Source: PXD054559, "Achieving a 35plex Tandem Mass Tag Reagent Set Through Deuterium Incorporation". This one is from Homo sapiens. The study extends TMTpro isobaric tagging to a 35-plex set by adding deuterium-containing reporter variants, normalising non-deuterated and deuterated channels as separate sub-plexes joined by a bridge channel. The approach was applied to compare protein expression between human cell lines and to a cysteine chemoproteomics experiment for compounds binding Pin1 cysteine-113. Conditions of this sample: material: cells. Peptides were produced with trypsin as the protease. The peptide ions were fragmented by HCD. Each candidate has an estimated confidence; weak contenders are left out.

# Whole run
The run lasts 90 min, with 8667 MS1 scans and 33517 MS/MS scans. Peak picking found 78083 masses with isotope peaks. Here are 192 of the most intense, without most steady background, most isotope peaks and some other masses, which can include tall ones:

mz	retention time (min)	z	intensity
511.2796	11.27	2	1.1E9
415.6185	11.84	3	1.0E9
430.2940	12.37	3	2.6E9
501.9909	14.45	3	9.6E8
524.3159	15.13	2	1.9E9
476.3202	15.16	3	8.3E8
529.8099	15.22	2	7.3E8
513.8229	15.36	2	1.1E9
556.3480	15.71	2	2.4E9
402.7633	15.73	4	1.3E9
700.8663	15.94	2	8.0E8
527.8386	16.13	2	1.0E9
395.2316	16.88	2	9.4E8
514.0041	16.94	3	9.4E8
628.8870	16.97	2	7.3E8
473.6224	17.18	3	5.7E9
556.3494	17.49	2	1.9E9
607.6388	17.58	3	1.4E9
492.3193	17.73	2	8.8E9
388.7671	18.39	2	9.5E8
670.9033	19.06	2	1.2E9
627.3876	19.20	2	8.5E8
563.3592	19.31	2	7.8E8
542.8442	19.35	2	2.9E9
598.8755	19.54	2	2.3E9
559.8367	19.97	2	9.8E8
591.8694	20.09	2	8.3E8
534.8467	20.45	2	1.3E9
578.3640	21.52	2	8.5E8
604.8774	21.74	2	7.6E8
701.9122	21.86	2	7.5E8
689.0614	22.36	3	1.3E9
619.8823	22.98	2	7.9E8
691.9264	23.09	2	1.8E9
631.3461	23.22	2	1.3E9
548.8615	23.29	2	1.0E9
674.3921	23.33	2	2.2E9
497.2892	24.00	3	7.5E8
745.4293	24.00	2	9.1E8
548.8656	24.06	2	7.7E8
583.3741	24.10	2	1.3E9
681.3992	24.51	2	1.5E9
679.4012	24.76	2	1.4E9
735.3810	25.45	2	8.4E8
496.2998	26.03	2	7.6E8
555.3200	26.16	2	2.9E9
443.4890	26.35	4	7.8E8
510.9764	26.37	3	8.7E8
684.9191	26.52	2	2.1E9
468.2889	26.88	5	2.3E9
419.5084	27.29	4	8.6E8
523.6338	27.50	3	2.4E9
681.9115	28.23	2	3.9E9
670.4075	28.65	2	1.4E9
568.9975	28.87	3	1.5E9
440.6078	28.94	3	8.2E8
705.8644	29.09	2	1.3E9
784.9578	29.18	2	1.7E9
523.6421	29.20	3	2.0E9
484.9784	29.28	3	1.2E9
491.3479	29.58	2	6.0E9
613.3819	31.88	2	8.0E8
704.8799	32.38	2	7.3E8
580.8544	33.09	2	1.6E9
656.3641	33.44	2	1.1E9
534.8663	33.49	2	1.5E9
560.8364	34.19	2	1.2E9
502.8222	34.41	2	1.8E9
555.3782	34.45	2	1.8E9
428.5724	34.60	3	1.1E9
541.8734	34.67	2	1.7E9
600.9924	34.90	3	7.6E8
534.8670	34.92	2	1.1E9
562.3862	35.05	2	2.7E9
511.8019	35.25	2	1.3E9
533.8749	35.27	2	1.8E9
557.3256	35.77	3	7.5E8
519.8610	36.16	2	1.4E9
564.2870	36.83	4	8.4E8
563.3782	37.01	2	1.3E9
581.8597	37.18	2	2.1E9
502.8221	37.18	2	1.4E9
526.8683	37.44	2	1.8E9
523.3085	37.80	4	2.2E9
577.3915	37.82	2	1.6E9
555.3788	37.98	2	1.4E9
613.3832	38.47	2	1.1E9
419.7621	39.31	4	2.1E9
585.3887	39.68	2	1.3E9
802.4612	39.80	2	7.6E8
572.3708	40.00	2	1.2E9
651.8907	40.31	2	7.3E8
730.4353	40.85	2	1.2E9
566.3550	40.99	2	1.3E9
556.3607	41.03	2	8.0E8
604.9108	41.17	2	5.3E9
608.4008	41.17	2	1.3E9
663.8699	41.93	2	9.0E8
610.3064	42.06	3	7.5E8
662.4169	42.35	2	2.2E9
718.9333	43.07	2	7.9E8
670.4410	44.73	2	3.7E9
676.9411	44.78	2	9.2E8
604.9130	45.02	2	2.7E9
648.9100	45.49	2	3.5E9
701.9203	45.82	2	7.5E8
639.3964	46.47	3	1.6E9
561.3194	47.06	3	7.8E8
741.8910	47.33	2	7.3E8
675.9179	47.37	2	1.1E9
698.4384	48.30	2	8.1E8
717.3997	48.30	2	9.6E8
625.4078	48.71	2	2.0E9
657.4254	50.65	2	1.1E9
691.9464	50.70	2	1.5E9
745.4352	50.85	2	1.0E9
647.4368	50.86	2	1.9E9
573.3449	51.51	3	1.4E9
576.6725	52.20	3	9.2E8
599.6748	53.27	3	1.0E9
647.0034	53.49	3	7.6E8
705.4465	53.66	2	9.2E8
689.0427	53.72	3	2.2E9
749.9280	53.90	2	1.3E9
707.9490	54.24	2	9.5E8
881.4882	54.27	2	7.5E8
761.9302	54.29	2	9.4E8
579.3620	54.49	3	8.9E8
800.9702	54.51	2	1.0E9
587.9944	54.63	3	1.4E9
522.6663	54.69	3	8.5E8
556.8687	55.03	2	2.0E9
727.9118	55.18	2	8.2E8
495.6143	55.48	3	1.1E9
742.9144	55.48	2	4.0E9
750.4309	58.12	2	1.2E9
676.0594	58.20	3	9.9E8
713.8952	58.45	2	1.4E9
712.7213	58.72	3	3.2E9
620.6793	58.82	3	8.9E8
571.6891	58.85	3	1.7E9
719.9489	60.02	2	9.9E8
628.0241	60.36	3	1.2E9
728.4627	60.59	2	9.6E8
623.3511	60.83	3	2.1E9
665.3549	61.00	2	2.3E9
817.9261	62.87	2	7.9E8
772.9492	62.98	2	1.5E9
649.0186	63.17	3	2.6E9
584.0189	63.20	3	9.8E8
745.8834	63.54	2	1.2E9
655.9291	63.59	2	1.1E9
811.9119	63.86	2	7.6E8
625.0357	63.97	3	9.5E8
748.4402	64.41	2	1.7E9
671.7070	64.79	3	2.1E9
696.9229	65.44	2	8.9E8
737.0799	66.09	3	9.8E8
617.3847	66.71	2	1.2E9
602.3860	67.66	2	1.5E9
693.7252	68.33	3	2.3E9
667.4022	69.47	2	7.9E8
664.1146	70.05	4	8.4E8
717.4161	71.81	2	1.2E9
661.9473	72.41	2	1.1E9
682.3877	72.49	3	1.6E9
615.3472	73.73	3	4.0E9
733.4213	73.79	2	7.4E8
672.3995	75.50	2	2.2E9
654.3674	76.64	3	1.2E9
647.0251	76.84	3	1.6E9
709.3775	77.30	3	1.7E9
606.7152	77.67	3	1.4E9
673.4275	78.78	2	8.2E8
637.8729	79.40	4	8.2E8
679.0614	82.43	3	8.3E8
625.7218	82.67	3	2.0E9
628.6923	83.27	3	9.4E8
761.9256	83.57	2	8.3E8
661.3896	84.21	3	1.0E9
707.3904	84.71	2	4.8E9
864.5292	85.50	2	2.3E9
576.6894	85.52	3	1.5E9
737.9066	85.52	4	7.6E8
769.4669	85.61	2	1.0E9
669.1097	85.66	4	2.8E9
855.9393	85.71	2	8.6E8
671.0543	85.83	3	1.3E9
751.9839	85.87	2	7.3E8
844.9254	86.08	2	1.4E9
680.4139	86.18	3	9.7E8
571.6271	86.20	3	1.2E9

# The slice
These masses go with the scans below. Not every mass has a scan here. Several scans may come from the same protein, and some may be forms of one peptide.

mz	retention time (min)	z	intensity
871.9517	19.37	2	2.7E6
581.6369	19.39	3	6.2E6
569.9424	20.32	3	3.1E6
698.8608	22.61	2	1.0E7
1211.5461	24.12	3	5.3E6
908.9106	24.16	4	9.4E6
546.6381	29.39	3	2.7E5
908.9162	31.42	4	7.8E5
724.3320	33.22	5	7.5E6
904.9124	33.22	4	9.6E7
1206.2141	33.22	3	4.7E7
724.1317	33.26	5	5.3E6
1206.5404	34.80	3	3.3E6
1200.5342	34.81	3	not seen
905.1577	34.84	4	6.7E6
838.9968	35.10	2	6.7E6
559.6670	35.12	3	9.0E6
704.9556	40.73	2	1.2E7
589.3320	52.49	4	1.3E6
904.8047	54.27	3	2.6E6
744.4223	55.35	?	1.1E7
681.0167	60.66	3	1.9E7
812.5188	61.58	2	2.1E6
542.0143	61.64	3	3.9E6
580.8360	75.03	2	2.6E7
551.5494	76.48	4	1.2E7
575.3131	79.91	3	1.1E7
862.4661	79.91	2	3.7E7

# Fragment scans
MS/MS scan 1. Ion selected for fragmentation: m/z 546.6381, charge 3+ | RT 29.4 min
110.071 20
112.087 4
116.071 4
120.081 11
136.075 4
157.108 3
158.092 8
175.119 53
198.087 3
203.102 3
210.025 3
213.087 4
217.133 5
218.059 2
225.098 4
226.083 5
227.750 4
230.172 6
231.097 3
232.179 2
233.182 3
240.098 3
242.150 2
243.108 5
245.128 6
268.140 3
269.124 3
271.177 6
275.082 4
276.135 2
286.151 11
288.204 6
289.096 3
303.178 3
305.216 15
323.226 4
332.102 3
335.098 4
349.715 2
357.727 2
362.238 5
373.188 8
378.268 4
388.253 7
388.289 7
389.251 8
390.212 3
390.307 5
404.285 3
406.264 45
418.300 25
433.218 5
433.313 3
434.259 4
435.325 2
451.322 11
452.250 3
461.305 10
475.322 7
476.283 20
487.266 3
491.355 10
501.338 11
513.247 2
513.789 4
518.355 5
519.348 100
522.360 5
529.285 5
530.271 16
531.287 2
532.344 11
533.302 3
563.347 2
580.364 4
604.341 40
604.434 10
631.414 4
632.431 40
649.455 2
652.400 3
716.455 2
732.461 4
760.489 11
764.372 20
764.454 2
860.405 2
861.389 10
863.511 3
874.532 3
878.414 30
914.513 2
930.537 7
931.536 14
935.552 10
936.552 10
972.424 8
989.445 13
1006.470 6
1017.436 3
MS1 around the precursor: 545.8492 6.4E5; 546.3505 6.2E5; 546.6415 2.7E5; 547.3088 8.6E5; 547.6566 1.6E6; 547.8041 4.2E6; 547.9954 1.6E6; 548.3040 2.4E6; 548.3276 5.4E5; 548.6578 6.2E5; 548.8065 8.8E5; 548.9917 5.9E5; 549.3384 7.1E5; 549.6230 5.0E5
Peak labels: 175.119 is y1, 288.204 is y2, 389.251 is y3, 476.283 is y4, 604.341 is y6, 764.372 is y7, 878.414 is y8, 1006.470 is y9, 406.264 is b1, 519.348 is b2, 632.431 is b3, 760.489 is b4, 874.532 is b5, 157.108 is y1-H2O, 158.092 is y1-NH3, 271.177 is y2-NH3, 860.405 is y8-H2O, 861.389 is y8-NH3, 989.445 is y9-NH3, 501.338 is b2-H2O, 378.268 is a1, 491.355 is a2, 604.434 is a3, 218.059 is internal C(cam)G, 242.150 is internal IQ, 243.108 is internal QN, 275.082 is internal NC(cam), 289.096 is internal C(cam)GA, 332.102 is internal NC(cam)G, 112.087 is immonium R-NH3, 305.216 is cleaved tag
Rank 1: (tmtpro)-TLIQNC(cam)GASTIR 0.99

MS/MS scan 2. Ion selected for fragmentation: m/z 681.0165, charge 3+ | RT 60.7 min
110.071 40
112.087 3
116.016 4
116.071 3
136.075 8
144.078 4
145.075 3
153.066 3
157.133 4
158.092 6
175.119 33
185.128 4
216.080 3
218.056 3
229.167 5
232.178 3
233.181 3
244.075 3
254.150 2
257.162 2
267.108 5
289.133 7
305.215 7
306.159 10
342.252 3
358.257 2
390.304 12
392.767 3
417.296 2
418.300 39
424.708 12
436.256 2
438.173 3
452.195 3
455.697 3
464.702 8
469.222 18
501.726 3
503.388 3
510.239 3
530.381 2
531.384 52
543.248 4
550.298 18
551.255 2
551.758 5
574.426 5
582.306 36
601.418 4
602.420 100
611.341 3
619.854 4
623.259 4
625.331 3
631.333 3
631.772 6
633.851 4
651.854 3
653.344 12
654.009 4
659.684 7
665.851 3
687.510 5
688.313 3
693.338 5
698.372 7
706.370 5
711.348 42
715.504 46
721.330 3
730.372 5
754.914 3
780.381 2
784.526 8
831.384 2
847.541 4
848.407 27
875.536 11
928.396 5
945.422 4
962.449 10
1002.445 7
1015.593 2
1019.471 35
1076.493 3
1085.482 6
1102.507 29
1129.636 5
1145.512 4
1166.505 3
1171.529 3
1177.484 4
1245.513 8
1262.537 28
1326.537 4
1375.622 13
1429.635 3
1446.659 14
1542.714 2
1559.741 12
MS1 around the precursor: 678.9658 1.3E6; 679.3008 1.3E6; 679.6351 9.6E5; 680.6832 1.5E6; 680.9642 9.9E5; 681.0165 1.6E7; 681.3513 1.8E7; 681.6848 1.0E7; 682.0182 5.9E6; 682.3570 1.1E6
Peak labels: 175.119 is y1, 306.159 is y2, 469.222 is y3, 582.306 is y4, 711.348 is y5, 848.407 is y6, 424.708 is y6 2+, 962.449 is y7, 1019.471 is y8, 510.239 is y8 2+, 1166.505 is y9, 1326.537 is y10, 418.300 is b1, 531.384 is b2, 602.420 is b3, 715.504 is b4, 875.536 is b5, 665.851 is b9 2+, 730.372 is b10 2+, 158.092 is y1-NH3, 289.133 is y2-NH3, 452.195 is y3-NH3, 693.338 is y5-H2O, 831.384 is y6-NH3, 945.422 is y7-NH3, 1002.445 is y8-NH3, 501.726 is y8-NH3 2+, 1102.507 is y9-CH4SO, 1262.537 is y10-CH4SO, 1375.622 is y11-CH4SO, 1446.659 is y12-CH4SO, 1559.741 is y13-CH4SO, 1015.593 is b7-CH4SO, 1129.636 is b8-CH4SO, 390.304 is a1, 503.388 is a2, 574.426 is a3, 687.510 is a4, 847.541 is a5, 659.684 is p-CH4SO 3+, 157.133 is internal LA-CO, 185.128 is internal LA, 267.108 is internal HE, 438.173 is internal GNHE, 110.071 is immonium H, 112.087 is immonium R-NH3, 136.075 is immonium Y, 305.215 is cleaved tag
Rank 1: (tmtpro)-ILALC(cam)M(ox)GNHELYMR 0.99

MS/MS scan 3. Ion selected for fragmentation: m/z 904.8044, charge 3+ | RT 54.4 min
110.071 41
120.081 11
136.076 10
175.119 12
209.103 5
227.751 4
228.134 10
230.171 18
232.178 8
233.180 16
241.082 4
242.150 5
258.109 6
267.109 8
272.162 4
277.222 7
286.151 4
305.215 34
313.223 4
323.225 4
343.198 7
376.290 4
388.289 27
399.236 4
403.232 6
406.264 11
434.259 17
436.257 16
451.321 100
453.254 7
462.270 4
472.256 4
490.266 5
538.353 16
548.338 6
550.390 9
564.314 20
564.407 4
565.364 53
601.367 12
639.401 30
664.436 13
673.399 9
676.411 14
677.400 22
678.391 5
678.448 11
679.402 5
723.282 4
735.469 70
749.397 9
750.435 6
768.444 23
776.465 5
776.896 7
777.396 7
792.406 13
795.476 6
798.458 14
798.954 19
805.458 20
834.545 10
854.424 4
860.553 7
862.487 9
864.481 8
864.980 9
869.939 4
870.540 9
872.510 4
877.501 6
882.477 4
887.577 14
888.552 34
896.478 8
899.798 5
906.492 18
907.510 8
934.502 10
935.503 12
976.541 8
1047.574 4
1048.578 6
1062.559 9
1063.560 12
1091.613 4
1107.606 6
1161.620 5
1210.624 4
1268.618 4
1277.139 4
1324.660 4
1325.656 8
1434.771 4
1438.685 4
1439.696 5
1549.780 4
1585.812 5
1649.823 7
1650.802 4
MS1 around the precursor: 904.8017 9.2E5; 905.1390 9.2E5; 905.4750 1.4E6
Peak labels: 451.321 is y1, 538.353 is y2, 639.401 is y3, 768.444 is y4, 453.254 is y5 2+, 976.541 is y6, 1047.574 is y7, 1161.620 is y8, 436.257 is b1, 564.314 is b2, 677.400 is b3, 805.458 is b4, 934.502 is b5, 1062.559 is b6, 1324.660 is b8, 750.435 is y4-H2O, 110.071 is immonium H, 120.081 is immonium F, 305.215 is cleaved tag, 1063.560 is b6 iso1
Rank 1: (tmtpro)-MQLQEQFDNLNAAHETSK(tmtpro) 0.99

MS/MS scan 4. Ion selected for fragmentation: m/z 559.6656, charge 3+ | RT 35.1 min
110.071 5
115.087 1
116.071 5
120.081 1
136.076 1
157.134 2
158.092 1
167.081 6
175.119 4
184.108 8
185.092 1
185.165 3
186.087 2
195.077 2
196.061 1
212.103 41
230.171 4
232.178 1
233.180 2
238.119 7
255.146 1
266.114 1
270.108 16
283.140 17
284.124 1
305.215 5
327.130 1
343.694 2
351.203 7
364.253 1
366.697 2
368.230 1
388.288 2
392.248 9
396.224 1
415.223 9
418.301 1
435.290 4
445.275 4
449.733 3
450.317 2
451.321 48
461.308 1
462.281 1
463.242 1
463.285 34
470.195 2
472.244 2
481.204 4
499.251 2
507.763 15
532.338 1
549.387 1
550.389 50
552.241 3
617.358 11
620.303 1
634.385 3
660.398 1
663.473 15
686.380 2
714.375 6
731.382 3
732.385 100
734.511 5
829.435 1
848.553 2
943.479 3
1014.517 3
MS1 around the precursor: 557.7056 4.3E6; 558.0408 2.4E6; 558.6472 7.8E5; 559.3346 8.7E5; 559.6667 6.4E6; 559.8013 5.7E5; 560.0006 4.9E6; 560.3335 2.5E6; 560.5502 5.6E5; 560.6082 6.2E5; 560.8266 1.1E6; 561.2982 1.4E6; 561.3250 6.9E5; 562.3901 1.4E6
Peak labels: 451.321 is y1, 550.389 is y2, 663.473 is y3, 734.511 is y4, 848.553 is y5, 392.248 is b1, 463.285 is b2, 617.358 is b4, 732.385 is b5, 829.435 is b6, 943.479 is b7, 1014.517 is b8, 445.275 is b2-H2O, 714.375 is b5-H2O, 364.253 is a1, 435.290 is a2, 532.338 is a3, 158.092 is internal NA-CO, 184.108 is internal PN-CO, 186.087 is internal NA, 212.103 is internal PN, 270.108 is internal PGD, 283.140 is internal PNA, 327.130 is internal DPN, 396.224 is internal PNAL, 481.204 is internal PGDPN, 552.241 is internal PGDPNA, 305.215 is cleaved tag
Rank 1: (tmtpro)-SAPGDPNALVK(tmtpro) 0.99

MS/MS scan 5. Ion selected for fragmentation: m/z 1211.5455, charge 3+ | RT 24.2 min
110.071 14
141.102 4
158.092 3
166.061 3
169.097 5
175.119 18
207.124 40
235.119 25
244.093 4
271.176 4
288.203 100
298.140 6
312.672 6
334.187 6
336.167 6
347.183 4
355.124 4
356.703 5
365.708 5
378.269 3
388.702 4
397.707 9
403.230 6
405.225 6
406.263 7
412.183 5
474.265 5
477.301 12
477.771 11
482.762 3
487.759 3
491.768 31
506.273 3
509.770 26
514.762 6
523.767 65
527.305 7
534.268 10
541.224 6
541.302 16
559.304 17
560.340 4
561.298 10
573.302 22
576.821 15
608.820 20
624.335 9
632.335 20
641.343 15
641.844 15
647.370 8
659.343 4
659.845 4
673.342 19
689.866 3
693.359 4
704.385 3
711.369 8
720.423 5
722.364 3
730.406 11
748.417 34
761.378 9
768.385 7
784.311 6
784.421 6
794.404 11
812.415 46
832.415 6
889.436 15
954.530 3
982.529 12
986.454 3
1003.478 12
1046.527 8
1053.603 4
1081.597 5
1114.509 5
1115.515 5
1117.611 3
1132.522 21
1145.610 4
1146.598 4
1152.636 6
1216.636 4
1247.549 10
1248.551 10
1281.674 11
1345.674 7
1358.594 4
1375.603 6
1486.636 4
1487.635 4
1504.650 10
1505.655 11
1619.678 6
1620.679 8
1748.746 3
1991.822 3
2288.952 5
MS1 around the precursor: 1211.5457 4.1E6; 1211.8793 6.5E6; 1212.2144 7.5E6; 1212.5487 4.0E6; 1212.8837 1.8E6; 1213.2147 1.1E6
Peak labels: 175.119 is y1, 288.203 is y2, 403.230 is y3, 474.265 is y4, 561.298 is y5, 632.335 is y6, 761.378 is y7, 832.415 is y8, 889.436 is y9, 1003.478 is y10, 1132.522 is y11, 1247.549 is y12, 1375.603 is y13, 1504.650 is y14, 1619.678 is y15, 406.263 is b1, 477.301 is b2, 624.335 is b3, 711.369 is b4, 812.415 is b5, 1046.527 is b7, 523.767 is b7 2+, 573.302 is b8 2+, 1216.636 is b9, 608.820 is b9 2+, 1345.674 is b10, 673.342 is b10 2+, 158.092 is y1-NH3, 271.176 is y2-NH3, 986.454 is y10-NH3, 1114.509 is y11-H2O, 1358.594 is y13-NH3, 1486.636 is y14-H2O, 1487.635 is y14-NH3, 560.340 is b3-CH4SO, 647.370 is b4-CH4SO, 693.359 is b4-H2O, 748.417 is b5-CH4SO, 794.404 is b5-H2O, 982.529 is b7-CH4SO, 514.762 is b7-H2O 2+, 1081.597 is b8-CH4SO, 1152.636 is b9-CH4SO, 1281.674 is b10-CH4SO, 378.269 is a1, 784.421 is a5, 141.102 is internal PA-CO, 169.097 is internal PA, 207.124 is internal PH-CO, 235.119 is internal PH, 244.093 is internal EN, 298.140 is internal AEP, 334.187 is internal PHV, 336.167 is internal TPH, 405.225 is internal PHVA, 412.183 is internal PAEN, 534.268 is internal PHVAE, 541.224 is internal PAENE, 110.071 is immonium H, 1115.515 is y11-H2O iso1, 1248.551 is y12 iso1, 1505.655 is y14 iso1, 1620.679 is y15 iso1
Rank 1: (tmtpro)-TAM(ox)STPHVAEPAENEQDEQDENGAEASADLR 0.99

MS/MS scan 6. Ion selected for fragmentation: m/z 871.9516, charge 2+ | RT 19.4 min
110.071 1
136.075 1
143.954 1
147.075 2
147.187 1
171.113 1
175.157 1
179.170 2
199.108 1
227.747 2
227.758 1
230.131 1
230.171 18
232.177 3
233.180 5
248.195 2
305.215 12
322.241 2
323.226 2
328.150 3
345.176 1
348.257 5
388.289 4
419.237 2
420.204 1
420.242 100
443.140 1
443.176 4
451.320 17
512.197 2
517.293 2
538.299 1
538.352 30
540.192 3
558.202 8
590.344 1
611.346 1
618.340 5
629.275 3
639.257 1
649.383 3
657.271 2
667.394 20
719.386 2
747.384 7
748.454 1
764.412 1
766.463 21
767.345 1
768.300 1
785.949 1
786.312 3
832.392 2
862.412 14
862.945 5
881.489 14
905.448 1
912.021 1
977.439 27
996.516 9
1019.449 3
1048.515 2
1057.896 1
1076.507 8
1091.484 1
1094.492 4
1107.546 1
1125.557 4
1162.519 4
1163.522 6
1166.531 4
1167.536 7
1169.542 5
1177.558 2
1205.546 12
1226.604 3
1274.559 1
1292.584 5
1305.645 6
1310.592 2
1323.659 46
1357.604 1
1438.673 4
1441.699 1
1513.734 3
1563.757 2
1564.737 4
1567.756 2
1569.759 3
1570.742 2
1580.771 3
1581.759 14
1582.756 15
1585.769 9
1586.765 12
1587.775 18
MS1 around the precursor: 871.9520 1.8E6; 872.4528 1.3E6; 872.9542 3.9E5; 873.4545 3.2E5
Peak labels: 451.320 is y1, 538.352 is y2, 667.394 is y3, 766.463 is y4, 881.489 is y5, 996.516 is y6, 1125.557 is y7, 1226.604 is y8, 1323.659 is y9, 420.242 is b1, 517.293 is b2, 618.340 is b3, 747.384 is b4, 862.412 is b5, 977.439 is b6, 1076.507 is b7, 1205.546 is b8, 1292.584 is b9, 649.383 is y3-H2O, 748.454 is y4-H2O, 1107.546 is y7-H2O, 1305.645 is y9-H2O, 1274.559 is b9-H2O, 590.344 is a3, 719.386 is a4, 1048.515 is a7, 1177.558 is a8, 862.945 is p-H2O 2+, 171.113 is internal PT-CO, 199.108 is internal PT, 328.150 is internal PTE, 443.176 is internal PTED, 558.202 is internal PTEDD, 657.271 is internal PTEDDV, 305.215 is cleaved tag
Rank 1: (tmtpro)-DPTEDDVESK(tmtpro) 0.99

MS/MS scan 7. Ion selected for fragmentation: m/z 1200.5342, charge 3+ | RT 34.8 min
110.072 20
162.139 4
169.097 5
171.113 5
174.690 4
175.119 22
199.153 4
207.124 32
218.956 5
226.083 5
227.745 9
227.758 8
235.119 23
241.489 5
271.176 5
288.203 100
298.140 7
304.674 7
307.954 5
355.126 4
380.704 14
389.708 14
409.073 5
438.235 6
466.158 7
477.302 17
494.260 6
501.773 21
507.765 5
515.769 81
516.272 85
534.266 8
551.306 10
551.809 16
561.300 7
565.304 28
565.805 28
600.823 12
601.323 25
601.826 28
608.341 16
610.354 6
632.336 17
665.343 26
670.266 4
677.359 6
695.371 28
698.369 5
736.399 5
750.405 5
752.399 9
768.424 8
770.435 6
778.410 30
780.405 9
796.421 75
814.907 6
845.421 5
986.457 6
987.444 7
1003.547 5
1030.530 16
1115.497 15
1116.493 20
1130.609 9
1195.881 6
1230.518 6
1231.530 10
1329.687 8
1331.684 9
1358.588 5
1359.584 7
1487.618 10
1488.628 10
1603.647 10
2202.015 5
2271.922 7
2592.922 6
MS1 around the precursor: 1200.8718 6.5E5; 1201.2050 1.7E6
Compared with scan 5, this peptide measures about 33.03 Da lighter. Shared peaks include scan 5's b2, y1, y2, y5 and y6.
Peak labels: 175.119 is y1, 288.203 is y2, 561.300 is y5, 632.336 is y6, 986.457 is y10, 1115.497 is y11, 1230.518 is y12, 1358.588 is y13, 1487.618 is y14, 477.302 is b2, 608.341 is b3, 695.371 is b4, 796.421 is b5, 1030.530 is b7, 515.769 is b7 2+, 565.304 is b8 2+, 600.823 is b9 2+, 1329.687 is b10, 665.343 is b10 2+, 271.176 is y2-NH3, 677.359 is b4-H2O, 778.410 is b5-H2O, 768.424 is a5, 169.097 is internal PA, 171.113 is internal VA, 207.124 is internal PH-CO, 226.083 is internal N(-nh3)GA, 235.119 is internal PH, 298.140 is internal AEP, 355.126 is internal EN(-nh3)GA, 534.266 is internal PHVAE, 110.072 is immonium H, 516.272 is b7 2+ iso1, 565.805 is b8 2+ iso1, 1116.493 is y11 iso1, 1359.584 is y13 iso1, 1488.628 is y14 iso1
Rank 1: (tmtpro)-TAMSTPHVAEPAENEQDEQDEN(-nh3)GAEASADLR 0.70; alternatively none of these 0.30

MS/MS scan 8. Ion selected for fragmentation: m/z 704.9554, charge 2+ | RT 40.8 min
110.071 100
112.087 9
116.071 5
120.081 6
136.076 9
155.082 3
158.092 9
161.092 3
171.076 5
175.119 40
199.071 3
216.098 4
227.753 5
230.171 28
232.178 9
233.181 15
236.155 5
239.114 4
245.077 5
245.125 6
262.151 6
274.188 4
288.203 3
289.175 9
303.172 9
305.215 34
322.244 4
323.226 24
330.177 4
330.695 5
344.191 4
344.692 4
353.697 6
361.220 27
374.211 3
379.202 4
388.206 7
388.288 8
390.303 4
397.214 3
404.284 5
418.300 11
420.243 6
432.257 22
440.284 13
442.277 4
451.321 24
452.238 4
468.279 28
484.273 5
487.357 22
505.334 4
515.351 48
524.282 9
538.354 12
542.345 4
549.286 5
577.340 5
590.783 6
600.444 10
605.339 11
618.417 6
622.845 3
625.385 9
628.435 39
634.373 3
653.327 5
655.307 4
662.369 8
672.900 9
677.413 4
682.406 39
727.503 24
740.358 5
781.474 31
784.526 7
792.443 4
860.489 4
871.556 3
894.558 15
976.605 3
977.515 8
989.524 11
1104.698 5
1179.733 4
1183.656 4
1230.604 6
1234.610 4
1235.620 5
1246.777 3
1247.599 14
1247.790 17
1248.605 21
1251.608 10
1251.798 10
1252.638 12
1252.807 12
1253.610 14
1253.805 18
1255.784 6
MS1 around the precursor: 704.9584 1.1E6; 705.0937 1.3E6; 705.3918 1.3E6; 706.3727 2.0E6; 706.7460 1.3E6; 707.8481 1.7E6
Peak labels: 451.321 is y1, 538.354 is y2, 625.385 is y3, 682.406 is y4, 781.474 is y5, 894.558 is y6, 515.351 is b2, 628.435 is b3, 727.503 is b4, 784.526 is b5, 871.556 is b6, 487.357 is a2, 600.444 is a3, 305.215 is cleaved tag
Rank 1: (tmtpro)-PIIVGSSK(tmtpro) 0.99

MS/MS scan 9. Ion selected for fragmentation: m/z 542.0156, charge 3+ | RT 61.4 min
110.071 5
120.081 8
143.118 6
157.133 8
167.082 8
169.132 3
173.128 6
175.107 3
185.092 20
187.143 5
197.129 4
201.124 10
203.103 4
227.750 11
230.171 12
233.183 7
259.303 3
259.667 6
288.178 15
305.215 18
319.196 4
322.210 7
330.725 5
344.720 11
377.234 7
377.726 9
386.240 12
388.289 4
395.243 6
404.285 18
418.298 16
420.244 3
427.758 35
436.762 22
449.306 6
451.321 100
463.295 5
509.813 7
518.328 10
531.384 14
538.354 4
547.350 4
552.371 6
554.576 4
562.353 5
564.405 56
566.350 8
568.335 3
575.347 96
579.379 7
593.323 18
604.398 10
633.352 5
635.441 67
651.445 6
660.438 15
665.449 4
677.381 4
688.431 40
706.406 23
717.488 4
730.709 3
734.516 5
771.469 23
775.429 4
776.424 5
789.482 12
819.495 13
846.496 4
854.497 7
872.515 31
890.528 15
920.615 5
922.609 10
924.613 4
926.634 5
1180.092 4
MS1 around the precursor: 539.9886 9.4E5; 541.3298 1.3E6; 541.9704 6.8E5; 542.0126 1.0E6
Peak labels: 451.321 is y1, 564.405 is y2, 635.441 is y3, 734.516 is y4, 404.285 is b1, 518.328 is b2, 575.347 is b3, 688.431 is b4, 789.482 is b5, 890.528 is b6, 717.488 is y4-NH3, 771.469 is b5-H2O, 872.515 is b6-H2O, 547.350 is a3, 660.438 is a4, 173.128 is internal TV-CO, 175.107 is internal TT-CO, 185.092 is internal TT-H2O, 201.124 is internal TV, 203.103 is internal TT, 305.215 is cleaved tag
Rank 1: (tmtpro)-VNGLTTVALK(tmtpro) 0.99

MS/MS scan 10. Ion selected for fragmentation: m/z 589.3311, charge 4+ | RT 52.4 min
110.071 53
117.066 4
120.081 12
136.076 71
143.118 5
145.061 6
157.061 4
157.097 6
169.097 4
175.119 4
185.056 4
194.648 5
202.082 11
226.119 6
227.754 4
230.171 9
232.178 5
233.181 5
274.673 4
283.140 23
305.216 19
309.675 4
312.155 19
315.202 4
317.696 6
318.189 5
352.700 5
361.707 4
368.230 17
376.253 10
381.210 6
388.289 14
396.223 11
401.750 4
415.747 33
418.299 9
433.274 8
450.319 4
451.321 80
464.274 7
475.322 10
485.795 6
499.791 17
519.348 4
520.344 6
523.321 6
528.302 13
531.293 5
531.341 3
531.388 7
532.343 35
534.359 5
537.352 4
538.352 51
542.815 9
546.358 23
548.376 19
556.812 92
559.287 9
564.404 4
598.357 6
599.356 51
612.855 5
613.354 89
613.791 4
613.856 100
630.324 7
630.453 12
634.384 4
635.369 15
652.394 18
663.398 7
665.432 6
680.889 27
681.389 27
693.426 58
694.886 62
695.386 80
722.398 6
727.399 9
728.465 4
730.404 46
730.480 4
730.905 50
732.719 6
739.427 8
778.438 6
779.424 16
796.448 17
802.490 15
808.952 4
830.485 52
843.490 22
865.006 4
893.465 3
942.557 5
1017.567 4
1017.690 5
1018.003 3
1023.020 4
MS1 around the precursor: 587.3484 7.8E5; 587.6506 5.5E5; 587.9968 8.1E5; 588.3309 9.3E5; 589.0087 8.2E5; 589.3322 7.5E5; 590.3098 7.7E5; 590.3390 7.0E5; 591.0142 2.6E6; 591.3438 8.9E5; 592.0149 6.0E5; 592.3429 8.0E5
Peak labels: 451.321 is y1, 538.352 is y2, 652.394 is y3, 739.427 is y4, 796.448 is y5, 376.253 is b1, 475.322 is b2, 546.358 is b3, 693.426 is b4, 830.485 is b5, 415.747 is b5 2+, 464.274 is b6 2+, 499.791 is b7 2+, 528.302 is b8 2+, 556.812 is b9 2+, 613.354 is b10 2+, 694.886 is b11 2+, 730.404 is b12 2+, 520.344 is y2-H2O, 634.384 is y3-H2O, 635.369 is y3-NH3, 317.696 is y3-H2O 2+, 318.189 is y3-NH3 2+, 722.398 is y4-NH3, 361.707 is y4-NH3 2+, 778.438 is y5-H2O, 779.424 is y5-NH3, 612.855 is y9-H2O 2+, 665.432 is a4, 802.490 is a5, 117.066 is internal GS-CO, 145.061 is internal GS, 157.097 is internal VG, 169.097 is internal PA, 202.082 is internal SN, 226.119 is internal PAG, 283.140 is internal PAGG, 396.223 is internal PAGGL, 559.287 is internal PAGGLY, 110.071 is immonium H, 120.081 is immonium F, 136.076 is immonium Y, 305.216 is cleaved tag, 613.856 is b10 2+ iso1, 695.386 is b11 2+ iso1, 730.905 is b12 2+ iso1
Rank 1: (tmtpro)-AVAFHPAGGLYAVGSNSK(tmtpro) 0.90

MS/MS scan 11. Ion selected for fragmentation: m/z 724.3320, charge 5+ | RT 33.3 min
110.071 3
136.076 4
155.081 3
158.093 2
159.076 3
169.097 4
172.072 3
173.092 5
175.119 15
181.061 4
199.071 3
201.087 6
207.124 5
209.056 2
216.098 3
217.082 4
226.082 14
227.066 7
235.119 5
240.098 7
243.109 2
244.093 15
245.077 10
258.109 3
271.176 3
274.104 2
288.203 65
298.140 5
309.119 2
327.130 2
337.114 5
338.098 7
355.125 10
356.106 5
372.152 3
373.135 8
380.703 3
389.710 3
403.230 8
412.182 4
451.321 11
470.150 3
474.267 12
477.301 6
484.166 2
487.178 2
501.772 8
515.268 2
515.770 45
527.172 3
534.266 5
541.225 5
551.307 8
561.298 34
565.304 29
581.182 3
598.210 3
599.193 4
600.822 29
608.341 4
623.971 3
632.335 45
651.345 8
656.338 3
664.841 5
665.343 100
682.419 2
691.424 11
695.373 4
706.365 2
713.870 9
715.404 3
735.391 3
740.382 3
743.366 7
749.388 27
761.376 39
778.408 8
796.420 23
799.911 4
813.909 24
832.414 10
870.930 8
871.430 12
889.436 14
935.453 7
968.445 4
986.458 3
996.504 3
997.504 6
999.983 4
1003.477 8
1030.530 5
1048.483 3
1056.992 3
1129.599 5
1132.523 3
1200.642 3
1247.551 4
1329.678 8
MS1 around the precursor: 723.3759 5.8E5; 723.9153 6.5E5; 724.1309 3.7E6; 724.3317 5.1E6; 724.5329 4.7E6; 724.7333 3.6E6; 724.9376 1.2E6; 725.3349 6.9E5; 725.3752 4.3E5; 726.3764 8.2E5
Peak labels: 175.119 is y1, 288.203 is y2, 403.230 is y3, 474.267 is y4, 561.298 is y5, 632.335 is y6, 761.376 is y7, 832.414 is y8, 889.436 is y9, 1003.477 is y10, 1132.523 is y11, 1247.551 is y12, 477.301 is b2, 608.341 is b3, 695.373 is b4, 796.420 is b5, 1030.530 is b7, 515.770 is b7 2+, 1129.599 is b8, 565.304 is b8 2+, 1200.642 is b9, 600.822 is b9 2+, 1329.678 is b10, 665.343 is b10 2+, 713.870 is b11 2+, 749.388 is b12 2+, 813.909 is b13 2+, 870.930 is b14 2+, 935.453 is b15 2+, 1056.992 is b17 2+, 158.093 is y1-NH3, 271.176 is y2-NH3, 743.366 is y7-H2O, 871.430 is y9-H2O, 986.458 is y10-NH3, 778.408 is b5-H2O, 656.338 is b10-H2O 2+, 740.382 is b12-H2O 2+, 1048.483 is b17-NH3 2+, 159.076 is internal AS, 169.097 is internal PA, 172.072 is internal NG, 173.092 is internal AE-CO, 201.087 is internal AE, 207.124 is internal PH-CO, 216.098 is internal EN-CO, 217.082 is internal DE-CO, 226.082 is internal EN-H2O, 227.066 is internal DE-H2O, 235.119 is internal PH, 240.098 is internal EQ-H2O, 243.109 is internal NGA, 244.093 is internal EN, 245.077 is internal DE, 258.109 is internal EQ, 274.104 is internal SAD, 298.140 is internal AEP, 355.125 is internal ENE-H2O, 372.152 is internal NEQ, 373.135 is internal ENE, 412.182 is internal PAEN, 487.178 is internal NEQD, 534.266 is internal PHVAE, 541.225 is internal PAENE, 110.071 is immonium H
Rank 1: (tmtpro)-TAMSTPHVAEPAENEQDEQDENGAEASADLR at M+1 0.98

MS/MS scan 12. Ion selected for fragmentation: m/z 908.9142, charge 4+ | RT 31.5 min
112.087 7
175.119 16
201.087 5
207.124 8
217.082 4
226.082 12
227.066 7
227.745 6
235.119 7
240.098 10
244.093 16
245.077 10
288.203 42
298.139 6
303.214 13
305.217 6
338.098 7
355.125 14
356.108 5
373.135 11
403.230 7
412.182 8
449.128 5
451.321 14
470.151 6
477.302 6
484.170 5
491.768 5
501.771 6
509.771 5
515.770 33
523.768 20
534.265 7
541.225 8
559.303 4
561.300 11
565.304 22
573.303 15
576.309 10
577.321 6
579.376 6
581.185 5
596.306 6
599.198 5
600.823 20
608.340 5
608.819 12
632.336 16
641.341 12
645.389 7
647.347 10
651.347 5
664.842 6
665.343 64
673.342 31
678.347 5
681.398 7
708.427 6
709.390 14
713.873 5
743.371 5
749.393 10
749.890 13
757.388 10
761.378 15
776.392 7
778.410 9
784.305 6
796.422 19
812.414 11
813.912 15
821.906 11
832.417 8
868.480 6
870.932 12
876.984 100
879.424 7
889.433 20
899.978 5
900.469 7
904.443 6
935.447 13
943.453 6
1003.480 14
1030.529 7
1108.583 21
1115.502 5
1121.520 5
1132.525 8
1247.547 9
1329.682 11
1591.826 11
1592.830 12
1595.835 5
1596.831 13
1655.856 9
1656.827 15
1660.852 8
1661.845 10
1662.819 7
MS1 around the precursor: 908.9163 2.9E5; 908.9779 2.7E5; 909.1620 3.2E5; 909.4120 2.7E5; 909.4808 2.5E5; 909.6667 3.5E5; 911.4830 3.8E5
Same neutral mass as scan 5, in a different charge state, but 7 min later. A modification may sit on another residue here, which would move the fragments between the two sites. Shared peaks include that scan's y5, y6, y7, y8, y9, y10, y11 and y12.
Peak labels: 175.119 is y1, 288.203 is y2, 403.230 is y3, 561.300 is y5, 632.336 is y6, 761.378 is y7, 832.417 is y8, 889.433 is y9, 1003.480 is y10, 1132.525 is y11, 1247.547 is y12, 477.302 is b2, 608.340 is b3, 796.422 is b5, 1030.529 is b7, 515.770 is b7 2+, 565.304 is b8 2+, 600.823 is b9 2+, 1329.682 is b10, 665.343 is b10 2+, 757.388 is b12 2+, 821.906 is b13 2+, 943.453 is b15 2+, 743.371 is y7-H2O, 1115.502 is y11-NH3, 778.410 is b5-H2O, 355.125 is internal ENE-H2O, 373.135 is internal ENE, 534.265 is internal PHVAE, 112.087 is immonium R-NH3, 305.217 is cleaved tag
Rank 1: (tmtpro)-TAMSTPHVAEP(ox)AENEQDEQDENGAEASADLR 0.98

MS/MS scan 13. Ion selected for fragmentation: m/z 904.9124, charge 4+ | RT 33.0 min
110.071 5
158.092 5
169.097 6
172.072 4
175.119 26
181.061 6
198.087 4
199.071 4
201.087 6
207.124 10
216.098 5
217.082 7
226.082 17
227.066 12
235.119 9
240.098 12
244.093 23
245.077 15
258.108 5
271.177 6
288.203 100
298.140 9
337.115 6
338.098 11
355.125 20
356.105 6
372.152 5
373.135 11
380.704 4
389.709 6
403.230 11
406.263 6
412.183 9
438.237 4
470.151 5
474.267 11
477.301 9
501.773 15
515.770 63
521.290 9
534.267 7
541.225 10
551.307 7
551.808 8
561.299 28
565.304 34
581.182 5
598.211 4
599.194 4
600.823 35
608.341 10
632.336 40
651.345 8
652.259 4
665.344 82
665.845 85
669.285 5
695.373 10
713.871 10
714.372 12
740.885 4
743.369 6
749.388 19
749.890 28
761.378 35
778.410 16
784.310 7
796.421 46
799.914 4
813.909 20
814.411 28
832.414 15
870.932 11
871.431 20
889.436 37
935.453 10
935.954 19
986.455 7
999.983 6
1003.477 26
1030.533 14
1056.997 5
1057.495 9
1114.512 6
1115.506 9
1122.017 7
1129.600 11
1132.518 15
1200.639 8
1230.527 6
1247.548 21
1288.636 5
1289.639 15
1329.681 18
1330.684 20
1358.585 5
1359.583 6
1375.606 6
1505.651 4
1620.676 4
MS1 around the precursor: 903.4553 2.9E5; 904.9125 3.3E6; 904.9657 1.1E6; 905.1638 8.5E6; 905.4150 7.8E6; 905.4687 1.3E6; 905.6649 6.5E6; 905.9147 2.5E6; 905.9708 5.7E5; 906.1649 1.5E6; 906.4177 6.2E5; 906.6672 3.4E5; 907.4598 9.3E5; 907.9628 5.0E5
Compared with scan 5, the neutral mass is about 15.99 Da lighter. Recurring here: that scan's y6, y7, y8, y9, y10, y11, y12 and y13. Moved by the same mass, divided by the ion's charge: scan 5's b3 to 608.341, b4 to 695.373, b5 to 796.421, b7 to 1030.533, b7 2+ to 515.770.
Peak labels: 175.119 is y1, 288.203 is y2, 403.230 is y3, 474.267 is y4, 561.299 is y5, 632.336 is y6, 761.378 is y7, 832.414 is y8, 889.436 is y9, 1003.477 is y10, 1132.518 is y11, 1247.548 is y12, 1375.606 is y13, 406.263 is b1, 477.301 is b2, 608.341 is b3, 695.373 is b4, 796.421 is b5, 1030.533 is b7, 515.770 is b7 2+, 1129.600 is b8, 565.304 is b8 2+, 1200.639 is b9, 600.823 is b9 2+, 1329.681 is b10, 665.344 is b10 2+, 713.871 is b11 2+, 749.388 is b12 2+, 813.909 is b13 2+, 870.932 is b14 2+, 935.453 is b15 2+, 1056.997 is b17 2+, 158.092 is y1-NH3, 271.177 is y2-NH3, 743.369 is y7-H2O, 814.411 is y8-H2O, 871.431 is y9-H2O, 986.455 is y10-NH3, 1114.512 is y11-H2O, 1115.506 is y11-NH3, 1230.527 is y12-NH3, 1358.585 is y13-NH3, 778.410 is b5-H2O, 169.097 is internal PA, 172.072 is internal NG, 201.087 is internal AE, 207.124 is internal PH-CO, 216.098 is internal EN-CO, 217.082 is internal DE-CO, 226.082 is internal EN-H2O, 227.066 is internal DE-H2O, 235.119 is internal PH, 240.098 is internal EQ-H2O, 244.093 is internal EN, 245.077 is internal DE, 258.108 is internal EQ, 298.140 is internal AEP, 355.125 is internal ENE-H2O, 372.152 is internal NEQ, 373.135 is internal ENE, 412.183 is internal PAEN, 534.267 is internal PHVAE, 541.225 is internal PAENE, 669.285 is internal PAENEQ, 110.071 is immonium H, 665.845 is b10 2+ iso1, 714.372 is b11 2+ iso1, 749.890 is b12 2+ iso1, 935.954 is b15 2+ iso1, 1057.495 is b17 2+ iso1, 1330.684 is b10 iso1, 1359.583 is y13-NH3 iso1
Rank 1: (tmtpro)-TAMSTPHVAEPAENEQDEQDENGAEASADLR 0.99

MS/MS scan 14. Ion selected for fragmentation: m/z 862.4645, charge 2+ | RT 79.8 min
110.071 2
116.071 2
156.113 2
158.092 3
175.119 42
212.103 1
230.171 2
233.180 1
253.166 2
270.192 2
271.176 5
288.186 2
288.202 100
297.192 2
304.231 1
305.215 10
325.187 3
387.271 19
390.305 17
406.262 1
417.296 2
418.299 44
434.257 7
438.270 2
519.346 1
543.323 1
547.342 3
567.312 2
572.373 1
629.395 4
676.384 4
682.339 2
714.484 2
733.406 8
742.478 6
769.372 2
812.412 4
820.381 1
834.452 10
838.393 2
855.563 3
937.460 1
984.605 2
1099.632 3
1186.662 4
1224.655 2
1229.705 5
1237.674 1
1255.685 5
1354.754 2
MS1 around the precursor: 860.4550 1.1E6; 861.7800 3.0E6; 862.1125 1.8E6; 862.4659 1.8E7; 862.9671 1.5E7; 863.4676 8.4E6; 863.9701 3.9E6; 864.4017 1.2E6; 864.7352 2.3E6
Peak labels: 175.119 is y1, 288.202 is y2, 387.271 is y3, 418.299 is b1, 572.373 is b3, 629.395 is b4, 742.478 is b5, 855.563 is b6, 984.605 is b7, 1099.632 is b8, 1186.662 is b9, 158.092 is y1-NH3, 270.192 is y2-H2O, 271.176 is y2-NH3, 390.305 is a1, 714.484 is a5, 212.103 is internal PGG, 325.187 is internal PGGI, 438.270 is internal PGGII, 567.312 is internal PGGIIE, 305.215 is cleaved tag
Rank 1: (tmtpro)-IPGGIIEDSC(triox)VLR 0.90

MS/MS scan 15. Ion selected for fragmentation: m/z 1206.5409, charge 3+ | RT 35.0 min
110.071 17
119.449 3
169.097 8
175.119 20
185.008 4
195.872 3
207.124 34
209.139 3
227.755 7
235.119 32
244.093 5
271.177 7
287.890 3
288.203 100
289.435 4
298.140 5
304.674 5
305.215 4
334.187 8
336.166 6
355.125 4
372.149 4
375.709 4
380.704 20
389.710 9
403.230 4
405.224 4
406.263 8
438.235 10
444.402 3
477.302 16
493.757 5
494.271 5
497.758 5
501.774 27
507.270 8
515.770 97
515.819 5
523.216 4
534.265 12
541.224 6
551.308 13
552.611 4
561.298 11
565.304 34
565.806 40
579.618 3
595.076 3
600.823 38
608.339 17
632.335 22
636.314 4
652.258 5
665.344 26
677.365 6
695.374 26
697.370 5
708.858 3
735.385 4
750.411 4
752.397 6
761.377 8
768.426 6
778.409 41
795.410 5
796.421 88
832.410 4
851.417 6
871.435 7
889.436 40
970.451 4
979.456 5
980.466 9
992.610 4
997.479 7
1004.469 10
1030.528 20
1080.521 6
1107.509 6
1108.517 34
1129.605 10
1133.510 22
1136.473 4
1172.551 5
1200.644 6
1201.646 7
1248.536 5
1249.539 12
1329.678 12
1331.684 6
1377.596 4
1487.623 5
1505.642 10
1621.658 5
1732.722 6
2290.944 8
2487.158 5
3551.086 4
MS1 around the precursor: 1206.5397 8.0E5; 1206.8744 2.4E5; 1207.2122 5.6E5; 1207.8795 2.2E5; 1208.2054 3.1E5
Relative to scan 13, the neutral mass is about 0.98 Da heavier. Recurring here: scan 13's y1, y2, y3, y5, y6, y7, y8 and y9. Moved by the same mass: that scan's y10 to 1004.469, y11 to 1133.510, y12 to 1248.536.
Peak labels: 175.119 is y1, 288.203 is y2, 403.230 is y3, 561.298 is y5, 632.335 is y6, 761.377 is y7, 832.410 is y8, 889.436 is y9, 1004.469 is y10, 1133.510 is y11, 1248.536 is y12, 1505.642 is y14, 406.263 is b1, 477.302 is b2, 608.339 is b3, 695.374 is b4, 796.421 is b5, 1030.528 is b7, 515.770 is b7 2+, 1129.605 is b8, 565.304 is b8 2+, 1200.644 is b9, 600.823 is b9 2+, 1329.678 is b10, 665.344 is b10 2+, 271.177 is y2-NH3, 871.435 is y9-H2O, 1487.623 is y14-H2O, 1136.473 is y21-NH3 2+, 677.365 is b4-H2O, 778.409 is b5-H2O, 768.426 is a5, 169.097 is internal PA, 207.124 is internal PH-CO, 235.119 is internal PH, 244.093 is internal EN, 298.140 is internal AEP, 334.187 is internal PHV, 336.166 is internal TPH, 372.149 is internal NEQ, 405.224 is internal PHVA, 534.265 is internal PHVAE, 541.224 is internal PAENE, 110.071 is immonium H, 305.215 is cleaved tag, 565.806 is b8 2+ iso1, 1201.646 is b9 iso1
Rank 1: (tmtpro)-TAMSTPHVAEPAENEQDEQDEN(deam)GAEASADLR 0.99

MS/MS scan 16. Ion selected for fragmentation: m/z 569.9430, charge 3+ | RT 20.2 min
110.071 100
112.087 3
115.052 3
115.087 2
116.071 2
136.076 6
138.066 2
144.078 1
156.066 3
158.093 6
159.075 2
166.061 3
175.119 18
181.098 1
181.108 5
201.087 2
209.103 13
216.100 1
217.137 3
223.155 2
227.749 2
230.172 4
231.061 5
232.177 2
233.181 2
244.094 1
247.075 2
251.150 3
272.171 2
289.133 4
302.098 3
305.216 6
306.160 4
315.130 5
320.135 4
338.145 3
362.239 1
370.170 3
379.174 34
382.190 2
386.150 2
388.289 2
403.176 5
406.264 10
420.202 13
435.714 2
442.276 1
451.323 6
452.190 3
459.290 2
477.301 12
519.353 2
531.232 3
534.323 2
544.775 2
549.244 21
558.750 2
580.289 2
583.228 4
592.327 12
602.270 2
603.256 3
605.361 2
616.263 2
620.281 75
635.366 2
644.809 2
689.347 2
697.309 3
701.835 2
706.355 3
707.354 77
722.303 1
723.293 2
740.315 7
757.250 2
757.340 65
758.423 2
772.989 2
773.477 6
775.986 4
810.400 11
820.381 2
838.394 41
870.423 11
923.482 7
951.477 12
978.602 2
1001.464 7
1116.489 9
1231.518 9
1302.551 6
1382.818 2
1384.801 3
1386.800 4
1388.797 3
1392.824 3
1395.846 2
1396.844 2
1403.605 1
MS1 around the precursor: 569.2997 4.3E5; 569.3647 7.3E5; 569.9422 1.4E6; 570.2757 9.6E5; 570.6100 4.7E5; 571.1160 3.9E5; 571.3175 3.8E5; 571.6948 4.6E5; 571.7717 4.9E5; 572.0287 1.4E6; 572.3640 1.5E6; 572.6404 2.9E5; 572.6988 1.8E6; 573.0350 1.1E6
Peak labels: 175.119 is y1, 306.160 is y2, 420.202 is y3, 549.244 is y4, 620.281 is y5, 757.340 is y6, 379.174 is y6 2+, 870.423 is y7, 435.714 is y7 2+, 1001.464 is y8, 1116.489 is y9, 558.750 is y9 2+, 1231.518 is y10, 616.263 is y10 2+, 1302.551 is y11, 406.264 is b1, 477.301 is b2, 592.327 is b3, 707.354 is b4, 838.394 is b5, 951.477 is b6, 544.775 is b7 2+, 580.289 is b8 2+, 644.809 is b9 2+, 701.835 is b10 2+, 158.093 is y1-NH3, 289.133 is y2-NH3, 403.176 is y3-NH3, 531.232 is y4-H2O, 602.270 is y5-H2O, 603.256 is y5-NH3, 740.315 is y6-NH3, 370.170 is y6-H2O 2+, 459.290 is b2-H2O, 689.347 is b4-H2O, 820.381 is b5-H2O, 810.400 is a5, 923.482 is a6, 181.108 is internal HA-CO, 201.087 is internal AE, 209.103 is internal HA, 216.100 is internal EN-CO, 223.155 is internal IH-CO, 231.061 is internal N(deam)D, 244.094 is internal EN, 247.075 is internal DM, 251.150 is internal IH, 302.098 is internal AN(deam)D, 315.130 is internal AEN, 320.135 is internal HAE-H2O, 338.145 is internal HAE, 382.190 is internal MIH, 452.190 is internal HAEN, 110.071 is immonium H, 112.087 is immonium R-NH3, 305.216 is cleaved tag
Rank 1: (tmtpro)-TAN(deam)DMIHAENMR 0.99

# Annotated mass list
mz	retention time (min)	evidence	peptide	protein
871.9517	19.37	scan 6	(tmtpro)-DPTEDDVESK(tmtpro)	GATAD2A
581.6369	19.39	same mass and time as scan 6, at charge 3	(tmtpro)-DPTEDDVESK(tmtpro)	GATAD2A
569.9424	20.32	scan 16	(tmtpro)-TAN(deam)DMIHAENMR	MSN
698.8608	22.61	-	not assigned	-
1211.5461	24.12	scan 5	(tmtpro)-TAM(ox)STPHVAEPAENEQDEQDENGAEASADLR	MSN
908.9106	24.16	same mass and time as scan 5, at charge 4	(tmtpro)-TAM(ox)STPHVAEPAENEQDEQDENGAEASADLR	MSN
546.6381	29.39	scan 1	(tmtpro)-TLIQNC(cam)GASTIR	CCT3
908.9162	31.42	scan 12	(tmtpro)-TAMSTPHVAEP(ox)AENEQDEQDENGAEASADLR	MSN
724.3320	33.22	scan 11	(tmtpro)-TAMSTPHVAEPAENEQDEQDENGAEASADLR at M+1	MSN
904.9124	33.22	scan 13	(tmtpro)-TAMSTPHVAEPAENEQDEQDENGAEASADLR	MSN
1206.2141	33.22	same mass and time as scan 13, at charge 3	(tmtpro)-TAMSTPHVAEPAENEQDEQDENGAEASADLR	MSN
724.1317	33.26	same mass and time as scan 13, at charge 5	(tmtpro)-TAMSTPHVAEPAENEQDEQDENGAEASADLR	MSN
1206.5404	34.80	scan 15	(tmtpro)-TAMSTPHVAEPAENEQDEQDEN(deam)GAEASADLR	MSN
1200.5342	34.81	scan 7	(tmtpro)-TAMSTPHVAEPAENEQDEQDEN(-nh3)GAEASADLR (uncertain)	MSN, if the peptide is right
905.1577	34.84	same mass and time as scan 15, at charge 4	(tmtpro)-TAMSTPHVAEPAENEQDEQDEN(deam)GAEASADLR	MSN
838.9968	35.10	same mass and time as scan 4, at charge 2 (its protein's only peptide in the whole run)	(tmtpro)-SAPGDPNALVK(tmtpro)	FAAP100 (rests on one peptide)
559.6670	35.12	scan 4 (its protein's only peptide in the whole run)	(tmtpro)-SAPGDPNALVK(tmtpro)	FAAP100 (rests on one peptide)
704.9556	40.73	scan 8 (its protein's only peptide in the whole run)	(tmtpro)-PIIVGSSK(tmtpro)	MTMR6 (rests on one peptide)
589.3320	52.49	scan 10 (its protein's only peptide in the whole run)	(tmtpro)-AVAFHPAGGLYAVGSNSK(tmtpro)	WDR47 (rests on one peptide)
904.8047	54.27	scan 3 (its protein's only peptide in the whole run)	(tmtpro)-MQLQEQFDNLNAAHETSK(tmtpro)	MTUS1 (rests on one peptide)
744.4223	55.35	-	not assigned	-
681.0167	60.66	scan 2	(tmtpro)-ILALC(cam)M(ox)GNHELYMR	MSN (or a close relative)
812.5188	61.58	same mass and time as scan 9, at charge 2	(tmtpro)-VNGLTTVALK(tmtpro)	GATAD2A
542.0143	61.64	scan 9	(tmtpro)-VNGLTTVALK(tmtpro)	GATAD2A
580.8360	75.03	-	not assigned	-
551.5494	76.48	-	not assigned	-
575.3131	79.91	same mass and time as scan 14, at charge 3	(tmtpro)-IPGGIIEDSC(triox)VLR	CCT3
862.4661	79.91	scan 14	(tmtpro)-IPGGIIEDSC(triox)VLR	CCT3

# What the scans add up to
- Scans 1 and 14: 2 peptides of T-complex protein 1 subunit gamma (CCT3, P49368). These scans cover residues 204-216 and 450-461 of its 545 residues.
- Scans 2, 5, 11, 12, 13, 15 and 16: 3 peptides of Moesin (MSN, P26038). These scans cover residues 280-293, 465-495 and 539-550 of its 577 residues. 1 of the peptides could also come from a close relative. Scan 7 may belong here too.
- Scans 6 and 9: 2 peptides of Transcriptional repressor p66-alpha (GATAD2A, Q86YP4). These scans cover residues 18-27 and 117-126 of its 633 residues.